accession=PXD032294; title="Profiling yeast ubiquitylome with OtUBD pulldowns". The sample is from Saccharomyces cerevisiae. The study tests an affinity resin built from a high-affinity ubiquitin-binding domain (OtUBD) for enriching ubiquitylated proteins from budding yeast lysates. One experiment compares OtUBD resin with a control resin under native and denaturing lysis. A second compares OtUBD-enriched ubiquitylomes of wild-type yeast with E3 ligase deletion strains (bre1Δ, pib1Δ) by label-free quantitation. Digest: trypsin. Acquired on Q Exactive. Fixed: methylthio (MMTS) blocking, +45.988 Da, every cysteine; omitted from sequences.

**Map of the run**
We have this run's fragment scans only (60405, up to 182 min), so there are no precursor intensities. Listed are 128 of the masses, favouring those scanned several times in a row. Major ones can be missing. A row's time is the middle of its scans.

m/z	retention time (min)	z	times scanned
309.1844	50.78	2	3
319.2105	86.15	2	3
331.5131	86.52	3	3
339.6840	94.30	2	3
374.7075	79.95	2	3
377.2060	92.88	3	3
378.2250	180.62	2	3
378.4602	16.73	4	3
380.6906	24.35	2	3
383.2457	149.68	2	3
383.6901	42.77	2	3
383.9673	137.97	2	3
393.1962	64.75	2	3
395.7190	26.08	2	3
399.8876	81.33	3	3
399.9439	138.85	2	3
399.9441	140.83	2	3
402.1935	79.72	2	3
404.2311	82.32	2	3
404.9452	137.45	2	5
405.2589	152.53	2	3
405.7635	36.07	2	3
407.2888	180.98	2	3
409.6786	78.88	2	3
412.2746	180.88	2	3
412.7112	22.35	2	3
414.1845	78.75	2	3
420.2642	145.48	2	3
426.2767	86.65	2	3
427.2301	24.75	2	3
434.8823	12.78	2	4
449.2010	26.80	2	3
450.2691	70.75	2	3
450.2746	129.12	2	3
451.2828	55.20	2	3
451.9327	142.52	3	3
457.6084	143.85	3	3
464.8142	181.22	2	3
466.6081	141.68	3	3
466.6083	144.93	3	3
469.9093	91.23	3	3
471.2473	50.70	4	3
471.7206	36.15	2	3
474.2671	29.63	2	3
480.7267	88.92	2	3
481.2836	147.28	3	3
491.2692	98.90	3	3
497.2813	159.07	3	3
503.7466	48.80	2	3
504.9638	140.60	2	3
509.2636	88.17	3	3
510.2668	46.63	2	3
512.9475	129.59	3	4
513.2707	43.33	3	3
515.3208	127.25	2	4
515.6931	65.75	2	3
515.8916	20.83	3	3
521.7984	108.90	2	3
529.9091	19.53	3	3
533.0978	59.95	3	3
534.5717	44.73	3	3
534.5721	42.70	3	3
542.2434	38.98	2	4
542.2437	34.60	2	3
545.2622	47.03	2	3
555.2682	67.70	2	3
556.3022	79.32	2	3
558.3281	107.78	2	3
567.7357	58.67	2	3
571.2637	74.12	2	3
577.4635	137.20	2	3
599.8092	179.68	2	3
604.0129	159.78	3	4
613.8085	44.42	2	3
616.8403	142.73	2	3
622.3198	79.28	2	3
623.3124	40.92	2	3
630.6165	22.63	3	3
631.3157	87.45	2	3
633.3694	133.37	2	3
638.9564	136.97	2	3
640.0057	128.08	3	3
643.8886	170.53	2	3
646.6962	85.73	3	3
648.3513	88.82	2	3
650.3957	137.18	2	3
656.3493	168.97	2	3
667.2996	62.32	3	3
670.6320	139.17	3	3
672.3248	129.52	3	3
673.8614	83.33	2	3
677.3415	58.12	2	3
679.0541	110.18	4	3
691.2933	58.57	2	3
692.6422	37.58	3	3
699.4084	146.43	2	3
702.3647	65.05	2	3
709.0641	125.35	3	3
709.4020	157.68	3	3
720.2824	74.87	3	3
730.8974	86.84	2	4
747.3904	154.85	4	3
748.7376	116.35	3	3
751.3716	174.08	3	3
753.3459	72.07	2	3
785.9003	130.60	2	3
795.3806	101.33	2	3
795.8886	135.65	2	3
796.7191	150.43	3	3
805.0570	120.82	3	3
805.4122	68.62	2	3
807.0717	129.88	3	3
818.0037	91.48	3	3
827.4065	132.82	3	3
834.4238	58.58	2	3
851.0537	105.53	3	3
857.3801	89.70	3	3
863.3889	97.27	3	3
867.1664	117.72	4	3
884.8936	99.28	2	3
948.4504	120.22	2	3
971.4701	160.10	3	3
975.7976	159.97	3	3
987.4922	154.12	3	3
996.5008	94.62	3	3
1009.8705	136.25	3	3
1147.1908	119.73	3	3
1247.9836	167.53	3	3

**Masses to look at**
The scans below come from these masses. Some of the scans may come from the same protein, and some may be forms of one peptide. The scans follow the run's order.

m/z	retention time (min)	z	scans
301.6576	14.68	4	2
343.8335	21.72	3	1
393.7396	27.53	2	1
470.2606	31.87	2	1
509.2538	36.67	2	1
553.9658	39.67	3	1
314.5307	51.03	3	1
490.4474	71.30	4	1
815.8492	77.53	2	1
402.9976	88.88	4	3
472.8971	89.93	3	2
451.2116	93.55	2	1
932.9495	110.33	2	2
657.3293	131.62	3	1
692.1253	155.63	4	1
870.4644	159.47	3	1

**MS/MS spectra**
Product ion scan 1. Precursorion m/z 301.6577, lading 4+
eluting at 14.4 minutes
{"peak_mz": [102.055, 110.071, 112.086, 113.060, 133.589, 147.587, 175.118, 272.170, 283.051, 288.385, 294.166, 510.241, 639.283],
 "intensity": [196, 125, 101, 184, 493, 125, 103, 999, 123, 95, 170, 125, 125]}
Leading candidate: RHETHRDPR (90%)
Source protein: Glutamate synthase [NADH] (GLT1, Q12680)
Fragment ions: [(102.055, "imm E"), (110.071, "imm H"), (112.086, "imm R-NH3"), (147.587, "b2++"), (175.118, "y1"), (272.170, "y2"), (294.166, "b2"), (510.241, "internal THRD")]

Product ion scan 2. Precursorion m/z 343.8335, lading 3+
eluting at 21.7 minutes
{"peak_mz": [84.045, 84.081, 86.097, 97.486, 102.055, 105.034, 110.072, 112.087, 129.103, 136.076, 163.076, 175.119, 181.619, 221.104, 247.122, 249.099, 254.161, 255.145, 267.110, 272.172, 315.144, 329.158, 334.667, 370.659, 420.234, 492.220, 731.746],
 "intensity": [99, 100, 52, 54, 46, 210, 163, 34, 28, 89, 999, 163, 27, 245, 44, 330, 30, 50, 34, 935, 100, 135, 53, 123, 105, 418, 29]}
Leading candidate: EHYGRDPR (90%)
Source protein: Glutamate synthase [NADH] (GLT1, Q12680)
Fragment ions: [(84.045, "imm E-H2O"), (102.055, "a1"), (110.072, "imm H"), (112.087, "imm R-NH3"), (136.076, "imm Y"), (175.119, "y1"), (249.099, "b2-H2O"), (254.161, "y2-H2O"), (255.145, "y2-NH3"), (267.110, "b2"), (272.172, "y2"), (329.158, "internal GRD"), (370.659, "b6-H2O++"), (492.220, "internal YGRD")]

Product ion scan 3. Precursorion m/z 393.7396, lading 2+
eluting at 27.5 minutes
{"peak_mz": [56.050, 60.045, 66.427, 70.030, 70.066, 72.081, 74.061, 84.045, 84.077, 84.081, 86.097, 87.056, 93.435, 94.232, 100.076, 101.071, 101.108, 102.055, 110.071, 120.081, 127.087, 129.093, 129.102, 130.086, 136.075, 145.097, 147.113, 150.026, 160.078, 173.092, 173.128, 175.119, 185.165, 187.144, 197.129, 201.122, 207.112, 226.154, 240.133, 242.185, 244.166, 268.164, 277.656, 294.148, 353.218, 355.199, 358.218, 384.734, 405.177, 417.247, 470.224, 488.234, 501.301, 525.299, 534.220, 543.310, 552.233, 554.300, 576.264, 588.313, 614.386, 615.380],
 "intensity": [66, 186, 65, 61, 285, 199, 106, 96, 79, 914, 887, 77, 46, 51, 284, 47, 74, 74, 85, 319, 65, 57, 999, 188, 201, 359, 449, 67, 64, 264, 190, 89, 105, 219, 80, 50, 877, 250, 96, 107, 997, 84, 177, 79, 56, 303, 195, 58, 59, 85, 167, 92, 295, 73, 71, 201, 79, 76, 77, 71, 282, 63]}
Leading candidate: ATLKEPK (98%)
Source protein: Glutamate synthase [NADH] (GLT1, Q12680)
Fragment ions: [(70.066, "imm P"), (74.061, "imm T"), (84.045, "imm E-H2O"), (84.081, "imm K-NH3"), (86.097, "imm L/I"), (101.108, "imm K"), (102.055, "imm E"), (129.102, "y1-H2O"), (130.086, "y1-NH3"), (145.097, "a2"), (147.113, "y1"), (173.092, "b2"), (226.154, "y2-H2O"), (244.166, "y2"), (268.164, "b3-H2O"), (355.199, "y3-H2O"), (358.218, "y6++"), (384.734, "p-H2O++"), (501.301, "y4"), (525.299, "b5-H2O"), (543.310, "b5"), (614.386, "y5")]

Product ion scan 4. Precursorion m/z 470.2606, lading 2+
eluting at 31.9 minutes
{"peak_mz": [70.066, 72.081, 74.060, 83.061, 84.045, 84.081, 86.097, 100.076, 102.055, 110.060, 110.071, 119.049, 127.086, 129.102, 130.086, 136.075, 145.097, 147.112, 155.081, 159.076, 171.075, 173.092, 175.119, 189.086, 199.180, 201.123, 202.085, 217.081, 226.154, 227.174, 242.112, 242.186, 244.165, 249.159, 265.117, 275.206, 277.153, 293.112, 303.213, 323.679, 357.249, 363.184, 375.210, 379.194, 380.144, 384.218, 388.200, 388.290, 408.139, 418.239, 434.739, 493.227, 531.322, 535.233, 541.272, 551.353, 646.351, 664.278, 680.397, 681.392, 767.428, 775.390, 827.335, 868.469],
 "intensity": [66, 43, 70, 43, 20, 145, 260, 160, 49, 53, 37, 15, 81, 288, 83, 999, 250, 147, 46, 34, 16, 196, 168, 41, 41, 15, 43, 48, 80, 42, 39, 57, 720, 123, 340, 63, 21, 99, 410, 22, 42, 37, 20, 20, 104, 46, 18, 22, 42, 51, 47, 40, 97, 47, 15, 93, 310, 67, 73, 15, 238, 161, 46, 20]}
Leading candidate: ATSEYLKK (99%)
Source protein: Glutamate synthase [NADH] (GLT1, Q12680)
Fragment ions: [(74.060, "imm T"), (84.045, "imm E-H2O"), (84.081, "imm K-NH3"), (86.097, "imm L/I"), (102.055, "imm E"), (129.102, "y1-H2O"), (130.086, "y1-NH3"), (136.075, "imm Y"), (145.097, "a2"), (147.112, "y1"), (155.081, "b2-H2O"), (173.092, "b2"), (242.112, "b3-H2O"), (275.206, "y2"), (375.210, "y6-H2O++"), (380.144, "internal SEY"), (384.218, "y6++"), (388.200, "b7-H2O++"), (388.290, "y3"), (434.739, "y7++"), (493.227, "internal SEYL"), (551.353, "y4"), (680.397, "y5"), (767.428, "y6"), (775.390, "b7-H2O"), (868.469, "y7")]
Another precursor seems to contribute: YEDLDKR [z=2] - y1 175.119, b2 293.112, y2 303.213, b3 408.139, y3 418.239, y4 531.322, y5 646.351

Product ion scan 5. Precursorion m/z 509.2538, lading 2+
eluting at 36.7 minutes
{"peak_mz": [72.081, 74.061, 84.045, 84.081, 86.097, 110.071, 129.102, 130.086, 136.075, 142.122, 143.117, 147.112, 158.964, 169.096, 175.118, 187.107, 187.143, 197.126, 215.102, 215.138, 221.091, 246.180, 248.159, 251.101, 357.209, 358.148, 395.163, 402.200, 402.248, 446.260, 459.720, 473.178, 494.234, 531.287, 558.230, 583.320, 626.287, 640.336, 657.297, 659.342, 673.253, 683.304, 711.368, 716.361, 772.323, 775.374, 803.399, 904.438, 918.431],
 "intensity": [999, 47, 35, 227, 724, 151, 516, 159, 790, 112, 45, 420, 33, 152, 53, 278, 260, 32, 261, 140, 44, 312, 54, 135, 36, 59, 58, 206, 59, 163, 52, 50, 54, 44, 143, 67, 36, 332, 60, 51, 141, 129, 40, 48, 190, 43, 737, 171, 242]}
Leading candidate: VDYGHAEVK (99%)
Source protein: Glutamate synthase [NADH] (GLT1, Q12680)
Fragment ions: [(72.081, "imm V"), (84.045, "imm E-H2O"), (84.081, "imm K-NH3"), (110.071, "imm H"), (129.102, "y1-H2O"), (130.086, "y1-NH3"), (136.075, "imm Y"), (147.112, "y1"), (187.107, "a2"), (215.102, "b2"), (221.091, "internal YG"), (246.180, "y2"), (357.209, "y3-H2O"), (358.148, "internal YGH"), (395.163, "internal GHAE"), (402.200, "y7++"), (446.260, "y4"), (459.720, "y8++"), (473.178, "internal DYGH"), (583.320, "y5"), (640.336, "y6"), (772.323, "b7"), (803.399, "y7"), (918.431, "y8")]

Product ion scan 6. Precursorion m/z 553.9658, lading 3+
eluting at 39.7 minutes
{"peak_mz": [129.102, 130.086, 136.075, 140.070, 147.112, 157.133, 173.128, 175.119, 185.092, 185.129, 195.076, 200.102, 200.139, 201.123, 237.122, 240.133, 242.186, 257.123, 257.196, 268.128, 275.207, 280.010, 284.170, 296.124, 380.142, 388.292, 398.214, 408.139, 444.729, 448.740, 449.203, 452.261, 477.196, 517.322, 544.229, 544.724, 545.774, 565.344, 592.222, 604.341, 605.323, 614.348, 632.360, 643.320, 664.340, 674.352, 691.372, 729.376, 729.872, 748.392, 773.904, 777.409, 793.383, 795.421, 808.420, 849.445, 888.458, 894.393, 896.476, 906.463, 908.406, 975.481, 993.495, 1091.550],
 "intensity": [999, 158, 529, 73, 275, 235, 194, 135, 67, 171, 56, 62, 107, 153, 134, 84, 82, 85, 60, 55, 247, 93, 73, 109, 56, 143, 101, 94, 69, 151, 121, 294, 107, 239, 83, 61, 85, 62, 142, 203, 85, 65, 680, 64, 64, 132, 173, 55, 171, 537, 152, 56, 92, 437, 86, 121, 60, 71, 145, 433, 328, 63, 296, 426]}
Leading candidate: IAQGAKPGEGGELPAHK (99%)
Source protein: Glutamate synthase [NADH] (GLT1, Q12680)
Fragment ions: [(129.102, "y1-H2O"), (130.086, "y1-NH3"), (147.112, "y1"), (157.133, "a2"), (185.129, "b2"), (257.123, "internal AQG"), (284.170, "y2"), (452.261, "y4"), (565.344, "y5"), (674.352, "y14++"), (729.376, "y15-H2O++"), (729.872, "y15-NH3++"), (748.392, "b16-H2O++"), (773.904, "y16++"), (808.420, "y8"), (1091.550, "y11")]

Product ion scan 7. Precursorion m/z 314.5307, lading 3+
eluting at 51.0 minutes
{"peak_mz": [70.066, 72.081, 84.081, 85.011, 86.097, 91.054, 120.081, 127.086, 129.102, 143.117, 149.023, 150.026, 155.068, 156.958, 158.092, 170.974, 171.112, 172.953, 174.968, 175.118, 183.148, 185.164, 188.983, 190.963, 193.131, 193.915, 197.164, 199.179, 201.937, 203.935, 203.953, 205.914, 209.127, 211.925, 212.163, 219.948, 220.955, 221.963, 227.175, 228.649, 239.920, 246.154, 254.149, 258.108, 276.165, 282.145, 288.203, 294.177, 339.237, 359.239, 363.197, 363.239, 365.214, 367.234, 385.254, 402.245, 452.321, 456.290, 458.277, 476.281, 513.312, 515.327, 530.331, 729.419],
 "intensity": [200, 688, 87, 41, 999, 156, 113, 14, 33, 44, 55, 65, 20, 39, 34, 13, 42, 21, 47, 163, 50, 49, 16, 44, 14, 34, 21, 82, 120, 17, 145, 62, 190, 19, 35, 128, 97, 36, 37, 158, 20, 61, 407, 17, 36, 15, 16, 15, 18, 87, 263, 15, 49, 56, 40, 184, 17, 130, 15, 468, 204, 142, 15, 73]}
Leading candidate: VIVLGEGVR (55%)
Source protein: DNA replication licensing factor MCM4 (MCM4, P30665), if the peptide is right
Fragment ions: [(72.081, "imm V"), (86.097, "imm L/I"), (158.092, "y1-NH3"), (175.118, "y1"), (185.164, "a2"), (365.214, "y7++"), (729.419, "y7")]

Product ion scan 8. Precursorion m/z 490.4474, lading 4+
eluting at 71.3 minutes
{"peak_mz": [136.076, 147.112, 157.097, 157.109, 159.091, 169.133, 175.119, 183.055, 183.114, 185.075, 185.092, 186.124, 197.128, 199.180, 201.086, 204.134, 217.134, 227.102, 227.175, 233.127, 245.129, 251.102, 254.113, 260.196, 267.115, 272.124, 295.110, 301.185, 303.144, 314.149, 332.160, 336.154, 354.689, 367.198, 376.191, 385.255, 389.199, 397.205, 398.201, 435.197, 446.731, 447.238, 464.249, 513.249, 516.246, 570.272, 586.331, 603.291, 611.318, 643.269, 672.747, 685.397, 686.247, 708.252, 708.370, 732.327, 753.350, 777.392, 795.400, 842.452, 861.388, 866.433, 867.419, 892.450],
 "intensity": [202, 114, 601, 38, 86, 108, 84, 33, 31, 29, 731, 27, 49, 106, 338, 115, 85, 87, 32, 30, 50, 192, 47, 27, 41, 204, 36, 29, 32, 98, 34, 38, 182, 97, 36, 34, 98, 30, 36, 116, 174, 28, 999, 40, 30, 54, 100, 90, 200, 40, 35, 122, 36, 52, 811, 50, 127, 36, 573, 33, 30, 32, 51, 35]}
Leading candidate: unassigned
A peptide near this m/z would explain some peaks: SPSPFPYGK [z=2] - y1 147.112, b2 185.092, y2 204.134, b3 272.124, y3 367.198, y4 464.249, b5 516.246, y5 611.318, y6 708.370, y7 795.400, y8 892.450

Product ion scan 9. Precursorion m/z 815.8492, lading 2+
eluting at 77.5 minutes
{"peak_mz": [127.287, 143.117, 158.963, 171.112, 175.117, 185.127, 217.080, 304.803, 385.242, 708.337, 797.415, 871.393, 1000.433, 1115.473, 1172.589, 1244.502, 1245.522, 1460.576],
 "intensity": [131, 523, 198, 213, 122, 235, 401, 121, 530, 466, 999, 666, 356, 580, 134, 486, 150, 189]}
Leading candidate: AVSEEDEYSSDMIR (99%)
Source protein: Vacuole morphology and inheritance protein 14 (VAC14, Q06708)
Fragment ions: [(143.117, "a2"), (171.112, "b2"), (175.117, "y1"), (217.080, "internal SE"), (708.337, "y6"), (871.393, "y7"), (1000.433, "y8"), (1244.502, "y10"), (1460.576, "y12")]

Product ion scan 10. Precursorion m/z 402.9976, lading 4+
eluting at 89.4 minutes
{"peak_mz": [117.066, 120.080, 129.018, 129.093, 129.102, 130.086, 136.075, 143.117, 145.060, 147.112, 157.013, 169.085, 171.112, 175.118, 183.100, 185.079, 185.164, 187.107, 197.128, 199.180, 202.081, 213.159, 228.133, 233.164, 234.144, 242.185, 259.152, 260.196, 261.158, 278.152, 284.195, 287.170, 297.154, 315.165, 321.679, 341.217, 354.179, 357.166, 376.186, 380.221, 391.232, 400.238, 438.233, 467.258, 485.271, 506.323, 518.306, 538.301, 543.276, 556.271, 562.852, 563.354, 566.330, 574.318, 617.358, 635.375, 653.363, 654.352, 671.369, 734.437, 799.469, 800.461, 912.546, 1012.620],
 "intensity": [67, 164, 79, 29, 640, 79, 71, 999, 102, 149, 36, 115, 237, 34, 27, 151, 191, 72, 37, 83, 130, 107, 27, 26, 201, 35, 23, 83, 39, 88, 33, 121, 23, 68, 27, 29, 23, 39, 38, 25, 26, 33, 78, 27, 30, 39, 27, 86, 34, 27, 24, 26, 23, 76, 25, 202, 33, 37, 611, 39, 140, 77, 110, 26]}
Leading candidate: GLSGGIIVIKPPKDSK (99%)
Source protein: Glutamate synthase [NADH] (GLT1, Q12680)
Fragment ions: [(117.066, "internal SG-CO"), (129.102, "y1-H2O"), (130.086, "y1-NH3"), (143.117, "a2"), (145.060, "internal SG"), (147.112, "y1"), (171.112, "b2"), (185.164, "internal IV-CO"), (202.081, "internal SGG"), (213.159, "internal IV"), (228.133, "internal GGI"), (234.144, "y2"), (242.185, "internal IK"), (284.195, "internal GII"), (287.170, "a4"), (297.154, "b4-H2O"), (315.165, "b4"), (341.217, "internal GGII"), (354.179, "b5-H2O"), (391.232, "y7-H2O++"), (400.238, "y7++"), (438.233, "internal PPKD"), (467.258, "b6-H2O"), (485.271, "b6"), (562.852, "y10++"), (563.354, "y10++ isotope"), (574.318, "y5"), (653.363, "y6-H2O"), (671.369, "y6"), (799.469, "y7"), (912.546, "y8")]

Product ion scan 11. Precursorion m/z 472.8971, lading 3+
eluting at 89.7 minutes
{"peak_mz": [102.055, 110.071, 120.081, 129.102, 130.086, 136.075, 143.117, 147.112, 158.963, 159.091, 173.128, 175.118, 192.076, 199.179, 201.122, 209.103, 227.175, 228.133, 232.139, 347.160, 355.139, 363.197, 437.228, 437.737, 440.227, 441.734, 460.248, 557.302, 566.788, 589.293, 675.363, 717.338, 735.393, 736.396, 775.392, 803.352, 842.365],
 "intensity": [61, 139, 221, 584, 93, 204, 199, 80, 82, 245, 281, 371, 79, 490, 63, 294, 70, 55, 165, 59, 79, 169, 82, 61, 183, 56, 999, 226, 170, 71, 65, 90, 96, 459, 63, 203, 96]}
Leading candidate: EGWIKPCPPSTR (90%)
Source protein: Glutamate synthase [NADH] (GLT1, Q12680)
Fragment ions: [(102.055, "a1"), (159.091, "imm W"), (175.118, "y1"), (355.139, "b3-H2O"), (363.197, "y3"), (460.248, "y4"), (557.302, "y5"), (803.352, "y7"), (842.365, "b7-H2O")]

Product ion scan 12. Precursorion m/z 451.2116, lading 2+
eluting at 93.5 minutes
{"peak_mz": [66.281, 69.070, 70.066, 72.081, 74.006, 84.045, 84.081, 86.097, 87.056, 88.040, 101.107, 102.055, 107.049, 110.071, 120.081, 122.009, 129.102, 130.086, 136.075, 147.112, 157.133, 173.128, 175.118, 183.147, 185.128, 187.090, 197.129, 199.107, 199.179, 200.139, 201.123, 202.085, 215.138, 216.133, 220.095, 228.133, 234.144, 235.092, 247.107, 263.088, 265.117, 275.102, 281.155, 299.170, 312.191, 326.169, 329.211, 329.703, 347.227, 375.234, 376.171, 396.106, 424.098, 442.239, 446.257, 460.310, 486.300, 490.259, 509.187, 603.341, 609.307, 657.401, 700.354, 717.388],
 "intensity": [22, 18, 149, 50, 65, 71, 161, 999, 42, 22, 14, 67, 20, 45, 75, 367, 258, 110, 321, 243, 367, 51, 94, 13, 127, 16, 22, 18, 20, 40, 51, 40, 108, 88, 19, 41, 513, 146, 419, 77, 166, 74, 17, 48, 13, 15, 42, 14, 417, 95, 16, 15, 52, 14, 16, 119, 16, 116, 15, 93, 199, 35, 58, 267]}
Leading candidate: EYCILSK (99%)
Source protein: Glutamate synthase [NADH] (GLT1, Q12680)
Fragment ions: [(84.045, "imm E-H2O"), (84.081, "imm K-NH3"), (86.097, "imm L/I"), (101.107, "imm K"), (102.055, "a1"), (129.102, "y1-H2O"), (130.086, "y1-NH3"), (136.075, "imm Y"), (147.112, "y1"), (173.128, "internal LS-CO"), (201.123, "internal LS"), (216.133, "y2-H2O"), (234.144, "y2"), (235.092, "internal CI-CO"), (263.088, "internal CI"), (265.117, "a2"), (275.102, "b2-H2O"), (347.227, "y3"), (376.171, "internal CIL"), (424.098, "b3-H2O"), (460.310, "y4"), (609.307, "y5")]

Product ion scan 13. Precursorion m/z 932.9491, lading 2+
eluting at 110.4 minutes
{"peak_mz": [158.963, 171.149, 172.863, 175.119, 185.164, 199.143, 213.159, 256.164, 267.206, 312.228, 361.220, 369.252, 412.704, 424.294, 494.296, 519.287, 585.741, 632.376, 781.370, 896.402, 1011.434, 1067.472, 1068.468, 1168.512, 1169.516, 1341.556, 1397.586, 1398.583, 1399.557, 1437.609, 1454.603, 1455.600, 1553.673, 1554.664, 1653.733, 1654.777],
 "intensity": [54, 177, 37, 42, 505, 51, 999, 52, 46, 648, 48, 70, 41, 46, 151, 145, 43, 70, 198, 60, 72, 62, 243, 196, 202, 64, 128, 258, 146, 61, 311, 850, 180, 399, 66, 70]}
Leading candidate: VIVVGGGDTGNDCLGTSVR (99%)
Source protein: Glutamate synthase [NADH] (GLT1, Q12680)
Fragment ions: [(171.149, "internal VV-CO"), (175.119, "y1"), (185.164, "a2"), (199.143, "internal VV"), (213.159, "b2"), (256.164, "internal VVG"), (312.228, "b3"), (361.220, "y3"), (369.252, "internal IVVG"), (519.287, "y5"), (632.376, "y6"), (781.370, "y7"), (896.402, "y8"), (1067.472, "y10"), (1168.512, "y11"), (1169.516, "y11 isotope"), (1397.586, "y14"), (1454.603, "y15"), (1553.673, "y16")]

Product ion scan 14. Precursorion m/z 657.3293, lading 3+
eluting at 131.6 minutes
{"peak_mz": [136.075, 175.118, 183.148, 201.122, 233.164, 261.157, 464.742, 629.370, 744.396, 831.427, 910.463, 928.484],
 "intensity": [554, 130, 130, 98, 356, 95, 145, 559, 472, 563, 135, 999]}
Leading candidate: FLMDGTTYLPSN[+0.9840]GGIVQR (90%)
Source protein: Glutamate synthase [NADH] (GLT1, Q12680)
Fragment ions: [(136.075, "imm Y"), (175.118, "y1"), (233.164, "a2"), (261.157, "b2"), (464.742, "y9++"), (629.370, "y6"), (744.396, "y7"), (831.427, "y8"), (910.463, "y9-H2O"), (928.484, "y9")]

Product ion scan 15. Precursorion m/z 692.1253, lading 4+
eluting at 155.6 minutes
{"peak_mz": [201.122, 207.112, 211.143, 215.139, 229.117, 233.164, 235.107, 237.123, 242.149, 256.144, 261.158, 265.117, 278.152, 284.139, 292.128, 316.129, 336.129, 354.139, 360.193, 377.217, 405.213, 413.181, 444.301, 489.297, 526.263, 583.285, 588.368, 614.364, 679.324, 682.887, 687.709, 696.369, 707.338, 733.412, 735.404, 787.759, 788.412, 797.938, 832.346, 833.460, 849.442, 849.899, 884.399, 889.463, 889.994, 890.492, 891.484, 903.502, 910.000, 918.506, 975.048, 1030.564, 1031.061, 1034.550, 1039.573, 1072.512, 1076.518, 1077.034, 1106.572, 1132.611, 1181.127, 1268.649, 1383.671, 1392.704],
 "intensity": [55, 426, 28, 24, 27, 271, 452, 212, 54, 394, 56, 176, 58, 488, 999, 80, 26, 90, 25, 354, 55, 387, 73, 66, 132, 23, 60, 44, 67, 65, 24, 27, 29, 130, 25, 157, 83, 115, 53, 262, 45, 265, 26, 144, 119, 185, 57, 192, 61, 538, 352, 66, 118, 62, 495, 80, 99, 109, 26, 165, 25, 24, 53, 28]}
Leading candidate: YAGLPWELGLAETHQTLVLNDLRR (99%)
Source protein: Glutamate synthase [NADH] (GLT1, Q12680)
Fragment ions: [(201.122, "internal DL-CO"), (207.112, "a2"), (211.143, "internal LP"), (215.139, "internal TL"), (229.117, "internal DL"), (235.107, "b2"), (242.149, "internal AGL"), (256.144, "internal PW-CO"), (284.139, "internal PW"), (292.128, "b3"), (316.129, "internal WE"), (377.217, "a4"), (405.213, "b4"), (413.181, "internal PWE"), (444.301, "y3"), (526.263, "internal LPWE"), (583.285, "internal PWELG"), (614.364, "y10++"), (682.887, "y11++"), (696.369, "internal PWELGL"), (733.412, "y12++"), (787.759, "y20+++"), (797.938, "y13++"), (833.460, "y14++"), (889.994, "y15++"), (890.492, "y15++ isotope"), (910.000, "y16-NH3++"), (918.506, "y16++"), (975.048, "y17++"), (1030.564, "y18-H2O++"), (1031.061, "y18-NH3++"), (1039.573, "y18++"), (1132.611, "y19++"), (1181.127, "y20++"), (1383.671, "b13-H2O")]

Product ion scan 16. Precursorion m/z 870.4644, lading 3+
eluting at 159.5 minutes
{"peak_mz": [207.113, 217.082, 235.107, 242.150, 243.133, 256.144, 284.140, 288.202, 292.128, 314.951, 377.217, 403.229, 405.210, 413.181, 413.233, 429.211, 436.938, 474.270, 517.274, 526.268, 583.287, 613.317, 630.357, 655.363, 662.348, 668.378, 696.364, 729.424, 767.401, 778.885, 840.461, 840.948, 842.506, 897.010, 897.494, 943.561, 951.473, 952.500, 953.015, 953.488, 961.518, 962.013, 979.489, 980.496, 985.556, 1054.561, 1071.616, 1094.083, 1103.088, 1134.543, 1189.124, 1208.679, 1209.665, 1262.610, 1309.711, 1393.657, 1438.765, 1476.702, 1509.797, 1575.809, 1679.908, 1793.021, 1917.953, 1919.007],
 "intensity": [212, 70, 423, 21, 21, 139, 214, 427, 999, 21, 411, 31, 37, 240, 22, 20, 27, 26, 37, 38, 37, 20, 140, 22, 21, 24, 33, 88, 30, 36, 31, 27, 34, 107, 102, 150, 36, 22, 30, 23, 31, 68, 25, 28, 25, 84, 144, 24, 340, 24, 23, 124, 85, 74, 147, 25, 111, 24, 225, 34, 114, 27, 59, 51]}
Relative to scan 15, this peptide measures about 156.10 Da lighter. Recurring here: that scan's b2, b3 and b4. Shifted by that mass, divided by the ion's charge: that scan's y3 to 288.202 (y2 here), y12++ to 655.363 (y11++ here), y16++ to 840.461 (y15++ here), y17++ to 897.010 (y16++ here), y18++ to 961.518 (y17++ here).
Leading candidate: YAGLPWELGLAETHQTLVLNDLR (99%)
Source protein: Glutamate synthase [NADH] (GLT1, Q12680)
Fragment ions: [(207.113, "a2"), (235.107, "b2"), (242.150, "internal AGL"), (243.133, "internal EL"), (256.144, "internal PW-CO"), (284.140, "internal PW"), (288.202, "y2"), (292.128, "b3"), (377.217, "a4"), (403.229, "y3"), (405.210, "b4"), (413.181, "internal PWE"), (429.211, "internal WEL"), (517.274, "y4"), (526.268, "internal LPWE"), (583.287, "internal PWELG"), (630.357, "y5"), (655.363, "y11++"), (729.424, "y6"), (840.461, "y15++"), (842.506, "y7"), (897.010, "y16++"), (943.561, "y8"), (952.500, "y17-H2O++"), (953.015, "y17-NH3++"), (961.518, "y17++"), (962.013, "y17++ isotope"), (1054.561, "y18++"), (1071.616, "y9"), (1094.083, "y19-H2O++"), (1103.088, "y19++"), (1208.679, "y10"), (1309.711, "y11"), (1438.765, "y12"), (1509.797, "y13"), (1679.908, "y15"), (1793.021, "y16")]

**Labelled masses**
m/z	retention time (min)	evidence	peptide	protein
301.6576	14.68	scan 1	RHETHRDPR	GLT1
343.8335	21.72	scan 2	EHYGRDPR	GLT1
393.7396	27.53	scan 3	ATLKEPK	GLT1
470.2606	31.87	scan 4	ATSEYLKK	GLT1
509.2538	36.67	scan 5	VDYGHAEVK	GLT1
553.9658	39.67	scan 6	IAQGAKPGEGGELPAHK	GLT1
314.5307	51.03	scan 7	VIVLGEGVR (uncertain)	MCM4, if the peptide is right
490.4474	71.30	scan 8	unknown	-
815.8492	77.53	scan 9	AVSEEDEYSSDMIR	VAC14
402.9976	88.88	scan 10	GLSGGIIVIKPPKDSK	GLT1
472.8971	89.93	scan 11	EGWIKPCPPSTR	GLT1
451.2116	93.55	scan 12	EYCILSK	GLT1
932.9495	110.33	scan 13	VIVVGGGDTGNDCLGTSVR	GLT1
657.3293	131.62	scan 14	FLMDGTTYLPSN[+0.9840]GGIVQR	GLT1
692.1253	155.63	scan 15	YAGLPWELGLAETHQTLVLNDLRR	GLT1
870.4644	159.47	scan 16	YAGLPWELGLAETHQTLVLNDLR	GLT1

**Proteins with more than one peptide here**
- Scans 1, 2, 3, 4, 5, 6, 10, 11, 12, 13, 14, 15 and 16: 13 peptides of Glutamate synthase [NADH] (GLT1, Q12680). These scans cover residues 1015-1031, 1123-1146, 1384-1399, 1568-1575, 1611-1617, 1650-1658, 1769-1780, 1924-1942, 1976-1999 and 2116-2133 of its 2145 residues.